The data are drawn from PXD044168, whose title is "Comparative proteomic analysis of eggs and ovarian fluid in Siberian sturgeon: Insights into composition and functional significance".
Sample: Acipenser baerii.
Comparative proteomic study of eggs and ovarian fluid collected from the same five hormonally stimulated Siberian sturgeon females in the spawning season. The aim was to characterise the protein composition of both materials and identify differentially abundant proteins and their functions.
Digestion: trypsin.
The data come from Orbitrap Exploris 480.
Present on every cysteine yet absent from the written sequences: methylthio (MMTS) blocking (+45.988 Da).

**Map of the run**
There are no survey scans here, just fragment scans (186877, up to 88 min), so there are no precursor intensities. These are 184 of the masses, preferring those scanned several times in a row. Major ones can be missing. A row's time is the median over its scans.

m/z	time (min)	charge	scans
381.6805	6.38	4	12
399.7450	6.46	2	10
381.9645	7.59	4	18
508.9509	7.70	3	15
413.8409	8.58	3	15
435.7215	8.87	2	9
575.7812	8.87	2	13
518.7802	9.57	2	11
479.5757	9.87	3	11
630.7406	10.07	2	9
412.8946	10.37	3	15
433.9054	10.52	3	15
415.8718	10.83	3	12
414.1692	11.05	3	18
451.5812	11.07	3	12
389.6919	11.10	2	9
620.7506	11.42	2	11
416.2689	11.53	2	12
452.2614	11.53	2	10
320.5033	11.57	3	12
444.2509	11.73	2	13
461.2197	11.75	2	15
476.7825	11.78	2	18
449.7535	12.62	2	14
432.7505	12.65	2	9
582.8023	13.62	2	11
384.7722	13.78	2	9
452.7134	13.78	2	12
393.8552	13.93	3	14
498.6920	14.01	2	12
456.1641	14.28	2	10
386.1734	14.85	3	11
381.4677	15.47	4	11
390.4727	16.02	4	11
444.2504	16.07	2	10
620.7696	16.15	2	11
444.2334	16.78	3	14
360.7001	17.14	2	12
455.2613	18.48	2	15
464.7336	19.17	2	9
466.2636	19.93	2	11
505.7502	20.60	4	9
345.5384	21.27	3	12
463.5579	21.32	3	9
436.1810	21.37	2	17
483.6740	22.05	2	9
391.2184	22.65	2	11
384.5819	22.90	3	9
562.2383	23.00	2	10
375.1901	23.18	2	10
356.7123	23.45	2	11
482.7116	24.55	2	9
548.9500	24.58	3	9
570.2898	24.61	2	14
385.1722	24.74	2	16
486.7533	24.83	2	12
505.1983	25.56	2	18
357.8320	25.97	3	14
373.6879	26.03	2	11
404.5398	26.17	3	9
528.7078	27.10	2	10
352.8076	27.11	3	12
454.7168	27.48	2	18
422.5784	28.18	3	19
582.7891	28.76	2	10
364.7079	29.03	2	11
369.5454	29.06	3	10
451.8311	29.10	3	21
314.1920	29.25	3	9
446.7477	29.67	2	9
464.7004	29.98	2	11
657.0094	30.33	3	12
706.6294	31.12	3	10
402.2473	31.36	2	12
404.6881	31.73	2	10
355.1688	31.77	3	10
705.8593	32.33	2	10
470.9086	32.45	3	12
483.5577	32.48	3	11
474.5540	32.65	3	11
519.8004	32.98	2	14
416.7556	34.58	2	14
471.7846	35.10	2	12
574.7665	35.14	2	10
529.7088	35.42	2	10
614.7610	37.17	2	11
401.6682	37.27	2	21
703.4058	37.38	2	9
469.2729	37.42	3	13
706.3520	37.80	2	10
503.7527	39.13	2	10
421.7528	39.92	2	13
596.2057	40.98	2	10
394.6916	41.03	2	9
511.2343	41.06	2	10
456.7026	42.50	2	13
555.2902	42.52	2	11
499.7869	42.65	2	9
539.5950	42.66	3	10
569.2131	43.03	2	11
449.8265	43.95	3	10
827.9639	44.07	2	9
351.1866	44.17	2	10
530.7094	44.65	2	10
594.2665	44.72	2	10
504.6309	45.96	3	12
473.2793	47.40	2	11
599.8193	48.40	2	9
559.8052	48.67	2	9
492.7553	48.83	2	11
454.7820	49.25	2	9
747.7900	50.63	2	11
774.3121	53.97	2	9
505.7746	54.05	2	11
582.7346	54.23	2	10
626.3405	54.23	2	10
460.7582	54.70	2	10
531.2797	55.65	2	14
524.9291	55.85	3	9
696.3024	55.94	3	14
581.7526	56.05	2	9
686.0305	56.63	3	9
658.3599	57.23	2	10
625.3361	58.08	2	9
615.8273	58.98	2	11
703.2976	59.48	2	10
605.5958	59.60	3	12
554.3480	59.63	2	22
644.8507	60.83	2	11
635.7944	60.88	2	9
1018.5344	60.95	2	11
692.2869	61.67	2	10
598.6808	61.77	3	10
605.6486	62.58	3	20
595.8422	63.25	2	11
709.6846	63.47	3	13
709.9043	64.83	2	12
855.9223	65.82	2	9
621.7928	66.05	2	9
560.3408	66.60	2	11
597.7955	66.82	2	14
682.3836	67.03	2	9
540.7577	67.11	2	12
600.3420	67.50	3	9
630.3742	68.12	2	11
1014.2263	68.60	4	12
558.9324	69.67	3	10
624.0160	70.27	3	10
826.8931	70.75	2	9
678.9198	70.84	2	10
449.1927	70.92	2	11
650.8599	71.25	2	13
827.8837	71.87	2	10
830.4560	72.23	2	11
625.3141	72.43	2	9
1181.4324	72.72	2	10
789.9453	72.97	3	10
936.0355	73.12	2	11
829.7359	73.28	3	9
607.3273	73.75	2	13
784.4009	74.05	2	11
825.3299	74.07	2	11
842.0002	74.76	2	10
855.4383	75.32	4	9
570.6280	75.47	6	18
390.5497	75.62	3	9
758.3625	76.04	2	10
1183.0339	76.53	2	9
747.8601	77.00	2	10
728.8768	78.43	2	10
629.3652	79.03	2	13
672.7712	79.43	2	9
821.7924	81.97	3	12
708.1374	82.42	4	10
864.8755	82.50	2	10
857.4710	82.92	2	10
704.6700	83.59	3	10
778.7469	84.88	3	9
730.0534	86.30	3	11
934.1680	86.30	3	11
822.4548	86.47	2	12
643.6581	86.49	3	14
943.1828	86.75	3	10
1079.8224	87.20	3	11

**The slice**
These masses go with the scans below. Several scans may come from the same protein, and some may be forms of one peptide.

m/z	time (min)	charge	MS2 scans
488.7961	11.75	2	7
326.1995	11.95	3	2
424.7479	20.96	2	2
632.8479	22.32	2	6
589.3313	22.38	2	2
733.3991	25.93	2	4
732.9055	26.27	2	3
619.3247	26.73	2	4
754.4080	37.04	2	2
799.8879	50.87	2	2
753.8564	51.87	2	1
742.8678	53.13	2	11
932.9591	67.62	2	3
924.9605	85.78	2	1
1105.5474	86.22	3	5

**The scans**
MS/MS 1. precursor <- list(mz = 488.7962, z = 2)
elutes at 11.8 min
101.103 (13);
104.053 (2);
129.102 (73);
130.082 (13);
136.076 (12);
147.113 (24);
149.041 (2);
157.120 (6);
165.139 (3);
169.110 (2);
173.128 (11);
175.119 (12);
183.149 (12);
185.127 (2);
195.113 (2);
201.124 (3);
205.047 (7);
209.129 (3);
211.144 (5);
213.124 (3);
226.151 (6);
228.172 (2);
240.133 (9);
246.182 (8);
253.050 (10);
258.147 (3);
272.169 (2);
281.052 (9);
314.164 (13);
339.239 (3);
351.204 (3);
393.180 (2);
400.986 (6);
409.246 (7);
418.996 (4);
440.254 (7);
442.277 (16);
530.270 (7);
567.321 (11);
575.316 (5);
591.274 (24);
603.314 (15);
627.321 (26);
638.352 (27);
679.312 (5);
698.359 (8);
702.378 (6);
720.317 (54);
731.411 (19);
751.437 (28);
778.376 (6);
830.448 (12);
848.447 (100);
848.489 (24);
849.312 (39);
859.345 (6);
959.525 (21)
Best candidate: KPLASAYVK (very high, 99%)
Assigned peaks:
129.102  y1-18
136.076  Y immonium
147.113  y1
209.129  b2-17
228.172  y2-18
246.182  y2
339.239  b3
393.180  int. ASAY
409.246  y3
440.254  int. PLASA
567.321  y5
603.314  int. PLASAY
638.352  y6
731.411  b7
751.437  y7
848.489  y8

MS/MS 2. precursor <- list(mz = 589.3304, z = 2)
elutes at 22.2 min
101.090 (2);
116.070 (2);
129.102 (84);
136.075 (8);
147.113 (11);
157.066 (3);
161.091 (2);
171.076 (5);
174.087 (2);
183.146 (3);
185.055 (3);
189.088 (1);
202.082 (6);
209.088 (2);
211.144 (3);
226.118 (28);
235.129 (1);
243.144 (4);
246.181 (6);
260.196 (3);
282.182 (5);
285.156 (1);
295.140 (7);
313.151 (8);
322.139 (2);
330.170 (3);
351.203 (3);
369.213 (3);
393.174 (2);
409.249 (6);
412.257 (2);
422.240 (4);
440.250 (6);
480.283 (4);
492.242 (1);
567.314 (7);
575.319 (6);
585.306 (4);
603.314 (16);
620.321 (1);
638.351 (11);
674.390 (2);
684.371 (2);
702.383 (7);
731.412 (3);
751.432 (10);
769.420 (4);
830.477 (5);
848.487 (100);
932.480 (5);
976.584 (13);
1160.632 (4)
Compared with scan 1, this peptide measures about 201.07 Da heavier. Shared peaks include scan 1's y1, y2, y3, y5, y6, y7 and y8. Shifted by that mass: that scan's b7 to 932.480 (b9 here).
Best candidate: SNKPLASAYVK (very high, 99%)
Assigned peaks:
129.102  y1-18
136.075  Y immonium
147.113  y1
174.087  a2
185.055  b2-17
202.082  b2
211.144  int. PL
243.144  int. NK
246.181  y2
282.182  int. PLA
313.151  b3-17
322.139  int. SAY
369.213  int. PLAS
393.174  int. ASAY
409.249  y3
440.250  int. PLASA
480.283  y4
567.314  y5
603.314  int. PLASAY
638.351  y6
751.432  y7
769.420  b8
830.477  y8-18
848.487  y8
932.480  b9
976.584  y9

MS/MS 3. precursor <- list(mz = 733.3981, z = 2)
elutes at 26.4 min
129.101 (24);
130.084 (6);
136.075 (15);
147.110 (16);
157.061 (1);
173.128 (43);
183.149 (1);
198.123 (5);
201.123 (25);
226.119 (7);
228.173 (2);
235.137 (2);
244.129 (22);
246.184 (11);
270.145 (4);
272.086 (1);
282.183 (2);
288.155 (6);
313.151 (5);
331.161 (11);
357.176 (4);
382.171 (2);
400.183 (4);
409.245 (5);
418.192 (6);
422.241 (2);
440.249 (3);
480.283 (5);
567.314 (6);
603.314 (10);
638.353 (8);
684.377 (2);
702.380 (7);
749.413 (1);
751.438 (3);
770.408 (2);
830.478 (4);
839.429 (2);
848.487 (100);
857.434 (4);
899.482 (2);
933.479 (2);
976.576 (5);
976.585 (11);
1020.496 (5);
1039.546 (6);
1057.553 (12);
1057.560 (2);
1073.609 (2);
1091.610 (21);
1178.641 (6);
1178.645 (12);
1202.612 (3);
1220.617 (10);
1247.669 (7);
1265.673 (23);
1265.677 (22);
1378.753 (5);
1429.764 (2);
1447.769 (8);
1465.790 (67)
Relative to scan 2, this peptide measures about 288.14 Da heavier. The peaks in common include that scan's y2, y3, y4, y5, y6, y7, y8 and y9. Moved by the same mass: scan 2's b8 to 1057.553 (b11 here), b9 to 1220.617 (b12 here).
Best candidate: SLSSN(+0.98)KPLASAYVK (very high, 99%)
Assigned peaks:
129.101  y1-18
130.084  y1-17
136.075  Y immonium
147.110  y1
173.128  a2
201.123  b2
228.173  y2-18
244.129  int. N(+0.98)K
246.184  y2
270.145  b3-18
282.183  int. PLA
288.155  b3
313.151  int. SN(+0.98)K-18
331.161  int. SN(+0.98)K
357.176  b4-18
409.245  y3
418.192  int. SSN(+0.98)K
440.249  int. PLASA
480.283  y4
567.314  y5
603.314  int. PLASAY
638.353  y6
751.438  y7
830.478  y8-18
848.487  y8
899.482  b9
976.585  y9
1039.546  b11-18
1057.553  b11
1073.609  y10-18
1091.610  y10
1178.641  y11
1202.612  b12-18
1220.617  b12
1247.669  y12-18
1265.673  y12
1378.753  y13
1465.790  prec

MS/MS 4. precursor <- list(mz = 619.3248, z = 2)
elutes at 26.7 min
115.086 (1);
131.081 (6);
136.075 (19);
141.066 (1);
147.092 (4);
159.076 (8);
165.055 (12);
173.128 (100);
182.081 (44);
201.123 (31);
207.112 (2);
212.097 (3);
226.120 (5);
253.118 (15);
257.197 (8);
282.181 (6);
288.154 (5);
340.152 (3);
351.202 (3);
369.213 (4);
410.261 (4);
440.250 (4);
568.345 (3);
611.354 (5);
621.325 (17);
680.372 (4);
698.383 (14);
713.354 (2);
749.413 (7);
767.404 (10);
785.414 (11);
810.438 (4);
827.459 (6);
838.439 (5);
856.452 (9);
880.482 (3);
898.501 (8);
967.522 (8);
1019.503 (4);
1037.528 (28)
Relative to scan 3, the neutral mass is about 228.15 Da lighter. Shared peaks include that scan's b2 and b3. Moved by the same mass: scan 3's y12 to 1037.528 (y10 here).
Best candidate: SLSSNKPLASAY (very high, 99%)
Assigned peaks:
131.081  int. AS-28
136.075  Y immonium
141.066  int. AS-18
159.076  int. AS
173.128  a2
182.081  y1
201.123  b2
253.118  y2
282.181  int. PLA
288.154  b3
340.152  y3
369.213  int. PLAS
440.250  int. PLASA
621.325  y6
749.413  y7
810.438  b8-17
827.459  b8
880.482  b9-18
898.501  b9
967.522  b10-18
1037.528  y10

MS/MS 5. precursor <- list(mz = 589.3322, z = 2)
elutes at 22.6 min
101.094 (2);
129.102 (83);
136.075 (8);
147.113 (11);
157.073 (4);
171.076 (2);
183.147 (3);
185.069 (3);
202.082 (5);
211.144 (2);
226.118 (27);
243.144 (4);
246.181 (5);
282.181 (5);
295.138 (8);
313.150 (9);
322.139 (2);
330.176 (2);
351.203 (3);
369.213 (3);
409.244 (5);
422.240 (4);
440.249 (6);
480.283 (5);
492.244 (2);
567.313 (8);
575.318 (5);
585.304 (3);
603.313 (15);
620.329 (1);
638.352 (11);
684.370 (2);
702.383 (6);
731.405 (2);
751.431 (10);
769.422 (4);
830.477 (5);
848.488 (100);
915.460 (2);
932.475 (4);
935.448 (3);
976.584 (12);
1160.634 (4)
The same precursor as scan 2 and at about the same time. Shared peaks include that scan's y2, y3, y4, y5, y6, y7, y8 and y9.
Best candidate: SNKPLASAYVK (very high, 99%)
Assigned peaks:
129.102  y1-18
136.075  Y immonium
147.113  y1
183.147  int. PL-28
202.082  b2
211.144  int. PL
243.144  int. NK
246.181  y2
282.181  int. PLA
313.150  b3-17
322.139  int. SAY
330.176  b3
369.213  int. PLAS
409.244  y3
440.249  int. PLASA
480.283  y4
567.313  y5
603.313  int. PLASAY
638.352  y6
751.431  y7
769.422  b8
830.477  y8-18
848.488  y8
915.460  b9-17
932.475  b9
976.584  y9

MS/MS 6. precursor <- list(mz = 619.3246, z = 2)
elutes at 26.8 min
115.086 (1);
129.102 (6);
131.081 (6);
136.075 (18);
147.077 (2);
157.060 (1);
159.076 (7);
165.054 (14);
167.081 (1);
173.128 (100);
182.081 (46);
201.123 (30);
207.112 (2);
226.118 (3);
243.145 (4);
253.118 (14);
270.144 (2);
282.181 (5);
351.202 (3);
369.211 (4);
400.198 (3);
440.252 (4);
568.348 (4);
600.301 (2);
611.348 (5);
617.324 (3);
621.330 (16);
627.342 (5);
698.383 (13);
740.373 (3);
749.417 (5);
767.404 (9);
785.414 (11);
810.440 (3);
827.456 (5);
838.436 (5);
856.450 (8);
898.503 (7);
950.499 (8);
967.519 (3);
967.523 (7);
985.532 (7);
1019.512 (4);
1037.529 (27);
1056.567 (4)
The same precursor as scan 4 and at about the same time. Recurring here: that scan's b2, b8, b9, y1, y2, y6, y7 and y10.
Best candidate: SLSSNKPLASAY (very high, 99%)
Assigned peaks:
131.081  int. AS-28
136.075  Y immonium
159.076  int. AS
173.128  a2
182.081  y1
201.123  b2
243.145  int. NK
253.118  y2
270.144  b3-18
282.181  int. PLA
369.211  int. PLAS
440.252  int. PLASA
600.301  b6-17
617.324  b6
621.330  y6
749.417  y7
810.440  b8-17
827.456  b8
898.503  b9
950.499  y9
967.519  b10-18
985.532  b10
1019.512  y10-18
1037.529  y10
1056.567  b11

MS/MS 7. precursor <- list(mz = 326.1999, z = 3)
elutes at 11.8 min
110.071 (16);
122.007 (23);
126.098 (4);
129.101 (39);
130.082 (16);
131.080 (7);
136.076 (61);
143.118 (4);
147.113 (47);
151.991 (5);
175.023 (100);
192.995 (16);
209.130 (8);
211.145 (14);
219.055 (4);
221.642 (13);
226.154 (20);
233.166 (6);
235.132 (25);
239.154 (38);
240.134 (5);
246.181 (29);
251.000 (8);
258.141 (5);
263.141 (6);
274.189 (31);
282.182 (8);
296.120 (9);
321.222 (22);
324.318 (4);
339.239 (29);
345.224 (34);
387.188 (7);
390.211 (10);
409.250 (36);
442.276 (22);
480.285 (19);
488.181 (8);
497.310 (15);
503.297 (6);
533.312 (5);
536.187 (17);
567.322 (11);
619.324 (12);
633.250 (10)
Same neutral mass as scan 1, at another charge and at about the same time. Shared peaks include scan 1's b3, y1, y2, y3 and y5.
Best candidate: KPLASAYVK (very high, 99%)
Assigned peaks:
129.101  y1-18
136.076  Y immonium
147.113  y1
209.130  b2-17
226.154  b2
246.181  y2
282.182  int. PLA
321.222  b3-18
339.239  b3
409.250  y3
480.285  y4
497.310  b5
567.322  y5

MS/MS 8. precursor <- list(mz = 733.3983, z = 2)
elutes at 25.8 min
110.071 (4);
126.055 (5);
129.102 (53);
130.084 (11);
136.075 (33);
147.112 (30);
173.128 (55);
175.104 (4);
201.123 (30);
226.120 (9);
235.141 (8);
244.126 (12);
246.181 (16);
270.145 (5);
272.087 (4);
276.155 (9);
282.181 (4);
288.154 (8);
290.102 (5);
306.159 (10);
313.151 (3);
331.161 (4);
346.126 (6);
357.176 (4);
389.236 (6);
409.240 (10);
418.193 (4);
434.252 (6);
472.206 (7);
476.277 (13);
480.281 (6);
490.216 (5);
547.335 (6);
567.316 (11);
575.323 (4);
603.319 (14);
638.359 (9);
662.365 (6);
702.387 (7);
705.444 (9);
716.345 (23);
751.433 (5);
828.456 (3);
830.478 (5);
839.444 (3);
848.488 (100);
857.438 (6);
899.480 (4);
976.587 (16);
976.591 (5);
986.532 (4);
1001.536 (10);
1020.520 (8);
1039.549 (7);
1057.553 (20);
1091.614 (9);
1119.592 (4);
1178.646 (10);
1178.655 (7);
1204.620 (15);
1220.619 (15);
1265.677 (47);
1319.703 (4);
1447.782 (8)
Same precursor as scan 3. The peaks in common include scan 3's y5, y6, y7, y8, y9, y10, y11 and y12.
Best candidate: SLSSN(+0.98)KPLASAYVK (very high, 99%)
Assigned peaks:
129.102  y1-18
136.075  Y immonium
147.112  y1
173.128  a2
201.123  b2
246.181  y2
270.145  b3-18
282.181  int. PLA
288.154  b3
313.151  int. SN(+0.98)K-18
331.161  int. SN(+0.98)K
357.176  b4-18
409.240  y3
418.193  int. SSN(+0.98)K
472.206  b5-18
480.281  y4
490.216  b5
567.316  y5
603.319  int. PLASAY
638.359  y6
751.433  y7
828.456  b8
830.478  y8-18
848.488  y8
899.480  b9
976.587  y9
986.532  b10
1039.549  b11-18
1057.553  b11
1091.614  y10
1178.646  y11
1220.619  b12
1265.677  y12
1319.703  b13

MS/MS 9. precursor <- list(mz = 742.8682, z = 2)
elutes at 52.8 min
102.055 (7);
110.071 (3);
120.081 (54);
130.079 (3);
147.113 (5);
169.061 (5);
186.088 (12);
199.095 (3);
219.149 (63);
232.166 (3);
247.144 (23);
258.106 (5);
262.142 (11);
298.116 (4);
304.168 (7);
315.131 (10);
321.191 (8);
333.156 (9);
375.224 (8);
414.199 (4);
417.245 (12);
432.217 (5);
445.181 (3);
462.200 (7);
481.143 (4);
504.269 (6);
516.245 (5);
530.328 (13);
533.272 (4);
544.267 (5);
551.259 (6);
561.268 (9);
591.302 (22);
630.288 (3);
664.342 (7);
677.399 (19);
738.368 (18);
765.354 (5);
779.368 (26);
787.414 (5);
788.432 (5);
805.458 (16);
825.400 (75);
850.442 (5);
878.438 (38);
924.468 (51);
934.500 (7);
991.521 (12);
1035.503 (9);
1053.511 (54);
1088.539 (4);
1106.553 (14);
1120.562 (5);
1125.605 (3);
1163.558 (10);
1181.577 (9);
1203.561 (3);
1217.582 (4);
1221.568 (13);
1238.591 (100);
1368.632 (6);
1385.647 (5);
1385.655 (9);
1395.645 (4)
Best candidate: VFGQEVSFSEIDK (very high, 99%)
Assigned peaks:
102.055  E immonium
120.081  F immonium
147.113  y1
186.088  int. GQ
219.149  a2
247.144  b2
258.106  int. QE
262.142  y2
304.168  b3
315.131  int. GQE
333.156  int. FGQ
375.224  y3
414.199  int. GQEV
462.200  int. FGQE
504.269  y4
533.272  a5
561.268  b5
591.302  y5
738.368  y6
825.400  y7
924.468  y8
1035.503  y9-18
1053.511  y9
1163.558  y10-18
1181.577  y10
1221.568  y11-17
1238.591  y11
1368.632  y12-17
1385.655  y12

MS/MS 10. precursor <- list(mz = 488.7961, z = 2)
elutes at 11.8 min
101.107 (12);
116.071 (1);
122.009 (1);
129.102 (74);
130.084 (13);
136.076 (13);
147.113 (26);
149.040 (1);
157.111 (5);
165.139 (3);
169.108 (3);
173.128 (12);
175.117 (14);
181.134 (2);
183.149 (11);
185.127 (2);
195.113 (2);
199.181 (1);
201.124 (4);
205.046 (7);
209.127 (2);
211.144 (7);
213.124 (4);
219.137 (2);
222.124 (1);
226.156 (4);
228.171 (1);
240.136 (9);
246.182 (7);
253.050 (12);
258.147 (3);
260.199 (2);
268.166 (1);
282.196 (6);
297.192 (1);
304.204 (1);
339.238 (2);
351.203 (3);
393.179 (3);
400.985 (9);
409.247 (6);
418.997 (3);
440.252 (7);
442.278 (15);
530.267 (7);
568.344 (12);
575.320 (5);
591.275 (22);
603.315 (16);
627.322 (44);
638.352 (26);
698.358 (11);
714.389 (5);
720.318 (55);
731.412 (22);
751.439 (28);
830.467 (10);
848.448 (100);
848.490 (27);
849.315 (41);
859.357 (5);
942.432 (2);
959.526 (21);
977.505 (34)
Same precursor as scan 1 and at about the same time. Shared peaks include scan 1's b3, b7, y1, y2, y3, y6, y7 and y8.
Best candidate: KPLASAYVK (very high, 99%)
Assigned peaks:
101.107  a1
129.102  y1-18
136.076  Y immonium
147.113  y1
209.127  b2-17
226.156  b2
228.171  y2-18
246.182  y2
339.238  b3
393.179  int. ASAY
409.247  y3
440.252  int. PLASA
568.344  b6
603.315  int. PLASAY
638.352  y6
714.389  b7-17
731.412  b7
751.439  y7
848.490  y8

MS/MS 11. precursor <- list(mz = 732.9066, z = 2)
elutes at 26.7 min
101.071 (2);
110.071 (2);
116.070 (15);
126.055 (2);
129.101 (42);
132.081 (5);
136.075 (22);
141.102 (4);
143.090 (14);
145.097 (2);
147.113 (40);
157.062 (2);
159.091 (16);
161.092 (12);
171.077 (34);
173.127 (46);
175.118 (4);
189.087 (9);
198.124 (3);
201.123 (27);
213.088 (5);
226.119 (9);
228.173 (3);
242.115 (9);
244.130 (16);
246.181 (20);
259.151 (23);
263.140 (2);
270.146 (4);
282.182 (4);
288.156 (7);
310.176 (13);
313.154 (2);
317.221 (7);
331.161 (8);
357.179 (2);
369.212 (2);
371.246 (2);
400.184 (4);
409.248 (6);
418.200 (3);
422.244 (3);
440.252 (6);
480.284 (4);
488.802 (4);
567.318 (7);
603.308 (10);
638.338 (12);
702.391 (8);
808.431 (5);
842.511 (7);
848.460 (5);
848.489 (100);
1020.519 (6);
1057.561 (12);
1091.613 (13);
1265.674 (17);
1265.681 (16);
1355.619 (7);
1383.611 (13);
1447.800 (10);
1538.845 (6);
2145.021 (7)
Relative to scan 3, the neutral mass is about 0.98 Da lighter. Shared peaks include scan 3's b3, y1, y2, y3, y4, y5, y6 and y8.
Best candidate: SLSSNKPLASAYVK (very high, 99%)
Assigned peaks:
129.101  y1-18
136.075  Y immonium
147.113  y1
173.127  a2
201.123  b2
228.173  y2-18
246.181  y2
263.140  int. YV
270.146  b3-18
282.182  int. PLA
288.156  b3
357.179  b4-18
369.212  int. PLAS
409.248  y3
440.252  int. PLASA
480.284  y4
488.802  y9^2
567.318  y5
638.338  y6
848.489  y8

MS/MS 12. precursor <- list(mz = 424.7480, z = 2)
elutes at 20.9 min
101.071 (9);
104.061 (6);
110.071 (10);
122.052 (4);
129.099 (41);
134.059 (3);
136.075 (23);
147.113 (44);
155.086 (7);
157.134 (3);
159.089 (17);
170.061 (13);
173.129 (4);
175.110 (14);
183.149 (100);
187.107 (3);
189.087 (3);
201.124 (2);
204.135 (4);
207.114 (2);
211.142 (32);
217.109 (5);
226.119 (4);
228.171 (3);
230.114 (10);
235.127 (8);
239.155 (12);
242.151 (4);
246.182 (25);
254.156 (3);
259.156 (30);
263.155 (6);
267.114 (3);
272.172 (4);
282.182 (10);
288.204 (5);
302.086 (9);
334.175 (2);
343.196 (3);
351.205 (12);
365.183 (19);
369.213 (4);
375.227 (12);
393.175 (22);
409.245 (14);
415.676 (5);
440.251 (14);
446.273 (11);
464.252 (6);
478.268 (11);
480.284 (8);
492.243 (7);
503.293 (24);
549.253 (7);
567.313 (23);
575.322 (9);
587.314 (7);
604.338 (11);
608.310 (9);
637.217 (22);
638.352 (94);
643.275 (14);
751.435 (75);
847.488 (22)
Relative to scan 10, this peptide measures about 128.10 Da lighter. Shared peaks include that scan's y1, y2, y3, y6 and y7. Shifted by that mass: scan 10's b3 to 211.142 (b2 here), b6 to 440.251 (b5 here).
Best candidate: PLASAYVK (very high, 99%)
Assigned peaks:
136.075  Y immonium
147.113  y1
183.149  a2
211.142  b2
228.171  y2-18
230.114  int. ASA
246.182  y2
282.182  b3
334.175  int. AYV
343.196  int. LASA
351.205  b4-18
369.213  b4
393.175  int. ASAY
409.245  y3
440.251  b5
480.284  y4
567.313  y5
638.352  y6
751.435  y7

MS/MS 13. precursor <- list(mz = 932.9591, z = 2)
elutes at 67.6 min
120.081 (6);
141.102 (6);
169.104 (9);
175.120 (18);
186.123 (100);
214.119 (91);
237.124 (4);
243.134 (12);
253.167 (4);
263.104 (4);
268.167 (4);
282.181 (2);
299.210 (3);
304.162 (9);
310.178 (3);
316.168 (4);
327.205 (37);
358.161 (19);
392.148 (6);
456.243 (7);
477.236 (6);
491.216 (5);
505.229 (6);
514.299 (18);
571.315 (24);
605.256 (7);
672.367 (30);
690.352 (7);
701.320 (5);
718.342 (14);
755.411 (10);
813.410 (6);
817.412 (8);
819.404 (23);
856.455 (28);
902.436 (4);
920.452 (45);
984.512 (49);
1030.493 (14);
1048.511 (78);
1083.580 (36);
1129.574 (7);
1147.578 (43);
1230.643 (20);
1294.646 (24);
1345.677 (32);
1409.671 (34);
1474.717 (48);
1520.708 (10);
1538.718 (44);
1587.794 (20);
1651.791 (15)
Best candidate: NVIEDFVQTM(+15.99)TGPLER (very high, 99%)
Assigned peaks:
120.081  F immonium
175.120  y1
186.123  a2
214.119  b2
243.134  int. IE
263.104  int. DF
268.167  int. GPL
299.210  a3
304.162  y2
310.178  b3-17
327.205  b3
358.161  int. IED
392.148  int. EDF
456.243  b4
491.216  int. EDFV
505.229  int. IEDF
514.299  y4
571.315  y5
672.367  y6
701.320  b6-17
718.342  b6
817.412  b7
819.404  y7
856.455  y8-64
902.436  y8-18
920.452  y8
984.512  y9-64
1030.493  y9-18
1048.511  y9
1083.580  y10-64
1129.574  y10-18
1147.578  y10
1230.643  y11-64
1294.646  y11
1345.677  y12-64
1409.671  y12
1474.717  y13-64
1520.708  y13-18
1538.718  y13
1587.794  y14-64
1651.791  y14

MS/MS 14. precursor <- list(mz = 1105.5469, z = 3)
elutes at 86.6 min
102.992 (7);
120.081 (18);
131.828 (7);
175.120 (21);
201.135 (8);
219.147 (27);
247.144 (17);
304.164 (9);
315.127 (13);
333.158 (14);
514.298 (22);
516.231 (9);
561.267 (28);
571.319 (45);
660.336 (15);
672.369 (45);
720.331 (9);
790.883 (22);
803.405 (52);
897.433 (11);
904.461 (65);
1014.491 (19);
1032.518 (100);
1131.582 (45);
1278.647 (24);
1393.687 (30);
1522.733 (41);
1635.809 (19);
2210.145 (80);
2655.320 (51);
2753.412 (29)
Compared with scan 9, the neutral mass is about 1829.90 Da heavier. Shared peaks include scan 9's b2, b3 and b5. Shifted by that mass: that scan's y7 to 2655.320 (y23 here).
Best candidate: VFGQEVSFSEIDKNVIEDFVQTMTGPLER (very high, 99%)
Assigned peaks:
120.081  F immonium
175.120  y1
219.147  a2
247.144  b2
304.164  b3
315.127  int. GQE
333.158  int. FGQ
514.298  y4
561.267  b5
571.319  y5
660.336  b6
672.369  y6
790.883  b14^2
803.405  y7
904.461  y8
1014.491  y9-18
1032.518  y9
1131.582  y10
1278.647  y11
1393.687  y12
1522.733  y13
1635.809  y14
2655.320  y23

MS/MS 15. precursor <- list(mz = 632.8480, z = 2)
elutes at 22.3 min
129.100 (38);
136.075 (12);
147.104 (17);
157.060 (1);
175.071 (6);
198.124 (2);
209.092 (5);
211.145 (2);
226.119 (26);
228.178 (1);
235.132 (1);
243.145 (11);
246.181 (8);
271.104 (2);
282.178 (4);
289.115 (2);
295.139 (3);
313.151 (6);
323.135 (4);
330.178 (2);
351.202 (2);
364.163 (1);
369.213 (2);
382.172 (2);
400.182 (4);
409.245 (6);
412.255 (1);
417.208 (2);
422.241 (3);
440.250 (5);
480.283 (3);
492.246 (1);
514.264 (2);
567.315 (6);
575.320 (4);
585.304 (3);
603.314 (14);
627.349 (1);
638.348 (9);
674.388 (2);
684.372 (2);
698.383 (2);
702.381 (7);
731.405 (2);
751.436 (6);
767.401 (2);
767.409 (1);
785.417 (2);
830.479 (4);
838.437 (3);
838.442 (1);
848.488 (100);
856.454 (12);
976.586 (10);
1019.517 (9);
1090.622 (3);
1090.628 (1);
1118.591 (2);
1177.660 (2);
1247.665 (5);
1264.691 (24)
Relative to scan 5, the neutral mass is about 87.03 Da heavier. Shared peaks include that scan's y2, y3, y4, y5, y6, y7, y8 and y9. Shifted by that mass: that scan's b2 to 289.115 (b3 here), b3 to 417.208 (b4 here), b8 to 856.454 (b9 here), b9 to 1019.517 (b10 here).
Best candidate: SSNKPLASAYVK (very high, 99%)
Assigned peaks:
136.075  Y immonium
157.060  b2-18
175.071  b2
211.145  int. PL
243.145  int. NK
246.181  y2
271.104  b3-18
289.115  b3
330.178  int. SNK
369.213  int. PLAS
400.182  b4-17
409.245  y3
417.208  b4
440.250  int. PLASA
480.283  y4
514.264  b5
567.315  y5
603.314  int. PLASAY
627.349  b6
638.348  y6
698.383  b7
751.436  y7
767.401  b8-18
785.417  b8
830.479  y8-18
838.442  b9-18
848.488  y8
856.454  b9
976.586  y9
1019.517  b10
1090.628  y10
1118.591  b11
1177.660  y11
1264.691  prec

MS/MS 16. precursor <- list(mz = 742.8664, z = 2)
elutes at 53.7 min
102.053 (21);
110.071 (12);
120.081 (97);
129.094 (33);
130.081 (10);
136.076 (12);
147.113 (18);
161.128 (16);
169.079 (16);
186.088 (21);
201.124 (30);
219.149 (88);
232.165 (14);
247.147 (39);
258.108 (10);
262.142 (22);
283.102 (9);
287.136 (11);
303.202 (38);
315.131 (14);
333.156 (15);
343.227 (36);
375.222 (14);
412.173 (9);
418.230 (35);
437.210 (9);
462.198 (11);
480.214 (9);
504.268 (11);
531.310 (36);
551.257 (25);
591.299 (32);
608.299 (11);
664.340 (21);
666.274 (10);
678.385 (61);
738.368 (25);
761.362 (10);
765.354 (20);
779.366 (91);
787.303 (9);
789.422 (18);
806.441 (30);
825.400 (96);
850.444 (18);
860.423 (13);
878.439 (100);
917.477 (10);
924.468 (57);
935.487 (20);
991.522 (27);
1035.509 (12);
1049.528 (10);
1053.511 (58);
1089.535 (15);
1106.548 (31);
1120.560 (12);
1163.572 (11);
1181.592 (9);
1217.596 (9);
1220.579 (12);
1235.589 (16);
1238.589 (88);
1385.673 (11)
The same precursor as scan 9. Shared peaks include that scan's y4, y5, y6, y7, y8, y9, y11 and y12.
Best candidate: VFGQEVSFSEIDK (very high, 99%)
Assigned peaks:
120.081  F immonium
147.113  y1
186.088  int. GQ
219.149  a2
247.147  b2
258.108  int. QE
262.142  y2
315.131  int. GQE
333.156  int. FGQ
375.222  y3
462.198  int. FGQE
504.268  y4
591.299  y5
738.368  y6
825.400  y7
924.468  y8
1035.509  y9-18
1053.511  y9
1163.572  y10-18
1220.579  y11-18
1238.589  y11
1385.673  y12

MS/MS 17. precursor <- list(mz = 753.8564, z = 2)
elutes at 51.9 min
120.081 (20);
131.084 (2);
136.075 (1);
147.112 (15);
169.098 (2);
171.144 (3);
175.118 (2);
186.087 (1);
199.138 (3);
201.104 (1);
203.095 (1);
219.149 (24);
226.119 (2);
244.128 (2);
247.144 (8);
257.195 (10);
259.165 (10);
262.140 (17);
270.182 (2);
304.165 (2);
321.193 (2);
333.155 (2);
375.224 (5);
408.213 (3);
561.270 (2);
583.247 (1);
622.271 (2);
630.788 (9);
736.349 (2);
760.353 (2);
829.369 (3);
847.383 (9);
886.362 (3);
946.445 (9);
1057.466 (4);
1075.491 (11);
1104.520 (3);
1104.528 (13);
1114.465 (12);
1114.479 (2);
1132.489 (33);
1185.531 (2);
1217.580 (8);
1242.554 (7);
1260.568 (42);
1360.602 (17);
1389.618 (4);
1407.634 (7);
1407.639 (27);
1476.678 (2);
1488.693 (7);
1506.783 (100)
Against scan 9, the neutral mass is about 21.98 Da heavier. The peaks in common include scan 9's b2, b3, b5, y1, y2 and y3. Moved by the same mass: scan 9's y6 to 760.353, y7 to 847.383, y8 to 946.445, y9 to 1075.491, y11 to 1260.568.
Best candidate: VFGQEVSFSEIDK + a sodium ion in place of a proton (+21.982 Da) (site open) (high, 90%)
Assigned peaks:
120.081  F immonium
147.112  y1
186.087  int. GQ
219.149  a2
244.128  y2-18
247.144  b2
262.140  y2
304.165  b3
333.155  int. FGQ
375.224  y3
561.270  b5
622.271  y11-17^2
630.788  y11^2
760.353  y6
829.369  y7-18
847.383  y7
946.445  y8
1075.491  y9
1114.479  b10-18
1132.489  b10
1185.531  y10-18
1242.554  y11-18
1260.568  y11
1360.602  b12
1389.618  y12-18
1407.639  y12

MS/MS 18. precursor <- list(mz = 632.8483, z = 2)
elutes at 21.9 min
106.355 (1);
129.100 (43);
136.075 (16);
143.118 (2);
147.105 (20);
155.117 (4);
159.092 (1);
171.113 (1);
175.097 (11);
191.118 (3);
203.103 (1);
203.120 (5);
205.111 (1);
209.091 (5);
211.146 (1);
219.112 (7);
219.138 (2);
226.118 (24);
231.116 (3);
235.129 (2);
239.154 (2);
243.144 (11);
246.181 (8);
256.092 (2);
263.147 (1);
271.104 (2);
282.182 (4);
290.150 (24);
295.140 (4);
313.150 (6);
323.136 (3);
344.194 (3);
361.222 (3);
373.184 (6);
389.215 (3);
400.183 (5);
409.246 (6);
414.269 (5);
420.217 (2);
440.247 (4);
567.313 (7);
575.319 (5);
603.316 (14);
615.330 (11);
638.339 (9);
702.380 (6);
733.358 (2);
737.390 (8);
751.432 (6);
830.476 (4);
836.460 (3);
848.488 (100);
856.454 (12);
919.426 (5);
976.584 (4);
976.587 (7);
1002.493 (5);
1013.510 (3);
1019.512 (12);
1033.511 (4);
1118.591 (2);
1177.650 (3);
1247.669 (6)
Same precursor as scan 15 and at about the same time. Shared peaks include scan 15's y2, y3, y5, y6, y7, y8, y9 and y11.
Best candidate: SSNKPLASAYVK (very high, 99%)
Assigned peaks:
136.075  Y immonium
211.146  int. PL
243.144  int. NK
246.181  y2
271.104  b3-18
282.182  int. PLA
400.183  b4-17
409.246  y3
420.217  b9-17^2
440.247  int. PLASA
567.313  y5
603.316  int. PLASAY
638.339  y6
751.432  y7
830.476  y8-18
848.488  y8
856.454  b9
976.584  y9
1002.493  b10-17
1019.512  b10
1118.591  b11
1177.650  y11

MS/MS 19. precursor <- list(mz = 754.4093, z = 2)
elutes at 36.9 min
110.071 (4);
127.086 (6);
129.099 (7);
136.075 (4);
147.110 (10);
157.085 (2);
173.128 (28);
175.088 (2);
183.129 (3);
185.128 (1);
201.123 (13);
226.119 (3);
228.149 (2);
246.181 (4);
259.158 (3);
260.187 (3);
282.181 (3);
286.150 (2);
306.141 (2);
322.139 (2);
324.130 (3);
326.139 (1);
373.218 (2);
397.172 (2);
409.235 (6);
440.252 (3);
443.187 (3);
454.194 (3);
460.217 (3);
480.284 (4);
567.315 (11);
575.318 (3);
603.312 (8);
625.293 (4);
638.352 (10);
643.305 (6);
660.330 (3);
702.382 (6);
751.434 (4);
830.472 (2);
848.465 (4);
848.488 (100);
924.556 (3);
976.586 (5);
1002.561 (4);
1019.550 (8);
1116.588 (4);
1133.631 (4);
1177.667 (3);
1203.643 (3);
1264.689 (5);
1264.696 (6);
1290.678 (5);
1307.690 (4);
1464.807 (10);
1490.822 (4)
Compared with scan 11, this peptide measures about 43.01 Da heavier. Recurring here: that scan's b2, y1, y2, y4, y5, y6 and y8.
Best candidate: SLSSNK(+43.01)PLASAYVK (high, 90%)
Assigned peaks:
136.075  Y immonium
147.110  y1
173.128  a2
185.128  int. LA
201.123  b2
246.181  y2
282.181  int. PLA
286.150  int. NK(+43.01)
322.139  int. SAY
440.252  int. PLASA
460.217  int. SSNK(+43.01)
480.284  y4
567.315  y5
603.312  int. PLASAY
638.352  y6
643.305  b6-17
660.330  b6
702.382  y13-17^2
751.434  y7
830.472  y8-18
848.488  y8
1002.561  y9-17
1116.588  y10-17
1133.631  y10
1203.643  y11-17
1290.678  y12-17
1307.690  y12

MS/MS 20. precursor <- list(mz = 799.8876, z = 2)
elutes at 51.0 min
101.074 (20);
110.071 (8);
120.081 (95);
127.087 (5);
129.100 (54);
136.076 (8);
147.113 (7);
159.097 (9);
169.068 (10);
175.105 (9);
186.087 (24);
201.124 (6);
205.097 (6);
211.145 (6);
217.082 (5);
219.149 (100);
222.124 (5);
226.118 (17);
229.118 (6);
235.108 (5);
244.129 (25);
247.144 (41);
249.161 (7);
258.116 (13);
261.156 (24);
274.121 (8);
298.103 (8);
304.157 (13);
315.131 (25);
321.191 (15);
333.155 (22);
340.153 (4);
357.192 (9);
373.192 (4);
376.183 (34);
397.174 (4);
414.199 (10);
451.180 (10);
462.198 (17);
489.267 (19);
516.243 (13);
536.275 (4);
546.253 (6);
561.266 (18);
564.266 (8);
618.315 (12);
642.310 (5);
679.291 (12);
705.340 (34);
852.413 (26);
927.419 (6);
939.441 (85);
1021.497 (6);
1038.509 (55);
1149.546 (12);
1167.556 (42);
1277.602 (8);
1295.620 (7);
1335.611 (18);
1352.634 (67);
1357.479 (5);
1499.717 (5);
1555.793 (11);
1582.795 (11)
Against scan 9, the neutral mass is about 114.04 Da heavier. The peaks in common include that scan's b2 and b5. Shifted by that mass: scan 9's y1 to 261.156 (y2 here), y2 to 376.183 (y3 here), y3 to 489.267 (y4 here), y4 to 618.315 (y5 here), y5 to 705.340 (y6 here).
Best candidate: VFGQEVSFSEIDKN (very high, 99%)
Assigned peaks:
120.081  F immonium
186.087  int. GQ
201.124  int. EV-28
205.097  int. FG
217.082  int. SE
219.149  a2
229.118  int. EV
235.108  int. SF
244.129  y2-17
247.144  b2
261.156  y2
315.131  int. GQE
333.155  int. FGQ
376.183  y3
414.199  int. GQEV
451.180  int. SFSE
462.198  int. FGQE
489.267  y4
561.266  b5
618.315  y5
705.340  y6
852.413  y7
939.441  y8
1021.497  y9-17
1038.509  y9
1149.546  y10-18
1167.556  y10
1277.602  y11-18
1295.620  y11
1335.611  y12-17
1352.634  y12
1499.717  y13

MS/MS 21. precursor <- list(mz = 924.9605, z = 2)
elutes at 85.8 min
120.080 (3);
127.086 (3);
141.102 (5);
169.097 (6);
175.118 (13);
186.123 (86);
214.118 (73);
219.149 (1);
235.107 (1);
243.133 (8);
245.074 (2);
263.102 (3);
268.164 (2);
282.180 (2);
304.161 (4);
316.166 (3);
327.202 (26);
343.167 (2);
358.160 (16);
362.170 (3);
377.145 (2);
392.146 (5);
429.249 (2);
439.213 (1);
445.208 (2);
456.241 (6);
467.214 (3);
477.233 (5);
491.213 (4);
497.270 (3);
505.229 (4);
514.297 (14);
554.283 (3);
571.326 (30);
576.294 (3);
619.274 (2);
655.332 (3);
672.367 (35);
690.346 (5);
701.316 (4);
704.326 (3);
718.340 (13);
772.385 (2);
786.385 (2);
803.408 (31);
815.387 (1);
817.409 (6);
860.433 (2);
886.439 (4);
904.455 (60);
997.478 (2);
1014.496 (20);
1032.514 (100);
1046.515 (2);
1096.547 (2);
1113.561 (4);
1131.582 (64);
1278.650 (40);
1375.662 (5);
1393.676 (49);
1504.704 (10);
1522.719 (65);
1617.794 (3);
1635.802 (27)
Relative to scan 13, the neutral mass is about 16.00 Da lighter. Shared peaks include that scan's b3, b4, b6, b7, y1, y2, y4 and y6. Moved by the same mass: scan 13's y7 to 803.408, y8 to 904.455, y9 to 1032.514, y10 to 1131.582, y11 to 1278.650.
Best candidate: NVIEDFVQTMTGPLER (very high, 99%)
Assigned peaks:
120.080  F immonium
175.118  y1
186.123  a2
214.118  b2
235.107  int. DF-28
243.133  int. IE
263.102  int. DF
268.164  int. GPL
304.161  y2
327.202  b3
358.160  int. IED
362.170  int. DFV
392.146  int. EDF
456.241  b4
491.213  int. EDFV
497.270  y4-17
505.229  int. IEDF
514.297  y4
672.367  y6
690.346  a6
701.316  b6-17
718.340  b6
786.385  y7-17
803.408  y7
817.409  b7
886.439  y8-18
904.455  y8
1014.496  y9-18
1032.514  y9
1046.515  b9
1113.561  y10-18
1131.582  y10
1278.650  y11
1375.662  y12-18
1393.676  y12
1504.704  y13-18
1522.719  y13
1617.794  y14-18
1635.802  y14

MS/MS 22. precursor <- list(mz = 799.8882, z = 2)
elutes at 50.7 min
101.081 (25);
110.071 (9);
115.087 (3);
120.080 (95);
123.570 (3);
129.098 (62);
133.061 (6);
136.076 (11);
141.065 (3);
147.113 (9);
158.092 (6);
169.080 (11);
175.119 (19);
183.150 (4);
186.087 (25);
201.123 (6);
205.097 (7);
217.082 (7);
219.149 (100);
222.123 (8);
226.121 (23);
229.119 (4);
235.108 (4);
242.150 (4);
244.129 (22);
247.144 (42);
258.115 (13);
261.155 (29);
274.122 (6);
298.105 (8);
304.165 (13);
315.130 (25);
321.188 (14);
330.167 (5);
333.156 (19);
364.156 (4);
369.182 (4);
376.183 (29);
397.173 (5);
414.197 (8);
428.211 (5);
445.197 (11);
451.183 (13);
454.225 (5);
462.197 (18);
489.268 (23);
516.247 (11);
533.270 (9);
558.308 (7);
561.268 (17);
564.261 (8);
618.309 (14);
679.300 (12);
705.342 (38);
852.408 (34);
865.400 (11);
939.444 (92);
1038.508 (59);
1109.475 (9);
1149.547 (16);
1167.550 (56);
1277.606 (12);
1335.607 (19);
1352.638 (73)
Same precursor as scan 20 and at about the same time. Recurring here: scan 20's y4, y5, y6, y7, y8, y9, y10 and y12.
Best candidate: VFGQEVSFSEIDKN (very high, 99%)
Assigned peaks:
120.080  F immonium
133.061  y1
158.092  int. GQ-28
186.087  int. GQ
201.123  int. EV-28
205.097  int. FG
217.082  int. SE
219.149  a2
229.119  int. EV
235.108  int. SF
244.129  y2-17
247.144  b2
261.155  y2
304.165  b3
315.130  int. GQE
330.167  int. SEI
333.156  int. FGQ
376.183  y3
414.197  int. GQEV
451.183  int. SFSE
462.197  int. FGQE
489.268  y4
533.270  a5
561.268  b5
618.309  y5
705.342  y6
852.408  y7
939.444  y8
1038.508  y9
1149.547  y10-18
1167.550  y10
1277.606  y11-18
1335.607  y12-17
1352.638  y12

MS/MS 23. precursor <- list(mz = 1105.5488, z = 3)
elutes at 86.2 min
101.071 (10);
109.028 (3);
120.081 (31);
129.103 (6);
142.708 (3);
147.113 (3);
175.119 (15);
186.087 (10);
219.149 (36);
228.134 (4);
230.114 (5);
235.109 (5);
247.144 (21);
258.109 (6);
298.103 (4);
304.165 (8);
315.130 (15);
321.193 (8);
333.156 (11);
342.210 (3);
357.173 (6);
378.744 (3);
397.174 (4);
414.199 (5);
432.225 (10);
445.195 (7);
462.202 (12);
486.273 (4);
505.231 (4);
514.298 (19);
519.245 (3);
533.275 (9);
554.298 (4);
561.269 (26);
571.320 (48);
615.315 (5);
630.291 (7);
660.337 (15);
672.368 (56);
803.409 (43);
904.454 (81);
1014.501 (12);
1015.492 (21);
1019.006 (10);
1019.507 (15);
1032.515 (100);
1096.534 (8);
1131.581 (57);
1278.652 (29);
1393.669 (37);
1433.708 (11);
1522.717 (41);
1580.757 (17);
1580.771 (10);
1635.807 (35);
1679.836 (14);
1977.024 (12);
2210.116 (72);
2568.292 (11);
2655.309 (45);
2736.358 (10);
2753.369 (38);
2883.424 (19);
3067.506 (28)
Same precursor as scan 14 and at about the same time. Recurring here: scan 14's y8, y9, y10, y11, y12, y13, y14 and y23.
Best candidate: VFGQEVSFSEIDKNVIEDFVQTMTGPLER (very high, 99%)
Assigned peaks:
101.071  Q immonium
120.081  F immonium
175.119  y1
186.087  int. GQ
219.149  a2
228.134  int. VQ
230.114  int. QT
235.109  int. SF
247.144  b2
258.109  int. QE
304.165  b3
315.130  int. GQE
333.156  int. FGQ
414.199  int. GQEV
432.225  b4
445.195  int. SEID
462.202  int. FGQE
505.231  int. IEDF
514.298  y4
533.275  a5
554.298  y5-17
561.269  b5
571.320  y5
660.337  b6
672.368  y6
803.409  y7
904.454  y8
1014.501  y9-18
1015.492  y9-17
1019.006  b18^2
1019.507  b18^2+i
1032.515  y9
1131.581  y10
1278.652  y11
1393.669  y12
1433.708  y25-17^2
1522.717  y13
1580.757  b14
1635.807  y14
1679.836  b15
1977.024  y17
2568.292  y22
2655.309  y23
2736.358  y24-18
2883.424  y25

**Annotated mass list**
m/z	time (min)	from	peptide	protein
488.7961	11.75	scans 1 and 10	KPLASAYVK	Vitellogenin (A0A662YPP2)
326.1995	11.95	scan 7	KPLASAYVK	Vitellogenin (A0A662YPP2)
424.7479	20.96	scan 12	PLASAYVK	Vitellogenin (A0A662YPP2)
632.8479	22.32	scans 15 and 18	SSNKPLASAYVK	Vitellogenin (A0A662YPP2)
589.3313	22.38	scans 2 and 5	SNKPLASAYVK	Vitellogenin (A0A662YPP2)
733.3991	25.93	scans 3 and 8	SLSSN(+0.98)KPLASAYVK	Vitellogenin (A0A662YPP2)
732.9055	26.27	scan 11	SLSSNKPLASAYVK	Vitellogenin (A0A662YPP2)
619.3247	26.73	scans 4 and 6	SLSSNKPLASAY	Vitellogenin (A0A662YPP2)
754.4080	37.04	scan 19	SLSSNK(+43.01)PLASAYVK	Vitellogenin (A0A662YPP2)
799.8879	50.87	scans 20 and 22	VFGQEVSFSEIDKN	Vitellogenin (A0A662YPP2)
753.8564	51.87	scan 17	VFGQEVSFSEIDK plus a sodium ion in place of a proton (+21.982 Da), site not determined	Vitellogenin (A0A662YPP2)
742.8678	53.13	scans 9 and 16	VFGQEVSFSEIDK	Vitellogenin (A0A662YPP2)
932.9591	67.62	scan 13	NVIEDFVQTM(+15.99)TGPLER	Vitellogenin (A0A662YPP2)
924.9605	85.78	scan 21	NVIEDFVQTMTGPLER	Vitellogenin (A0A662YPP2)
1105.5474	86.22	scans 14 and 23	VFGQEVSFSEIDKNVIEDFVQTMTGPLER	Vitellogenin (A0A662YPP2)

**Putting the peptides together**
- Scans 1, 2, 3, 4, 5, 6, 7, 8, 9, 10, 11, 12, 13, 14, 15, 16, 17, 18, 19, 20, 21, 22 and 23: 10 peptides of Vitellogenin (EOD39_12989, A0A662YPP2, Acipenser ruthenus). These scans cover residues 715-757 of its 1635 residues.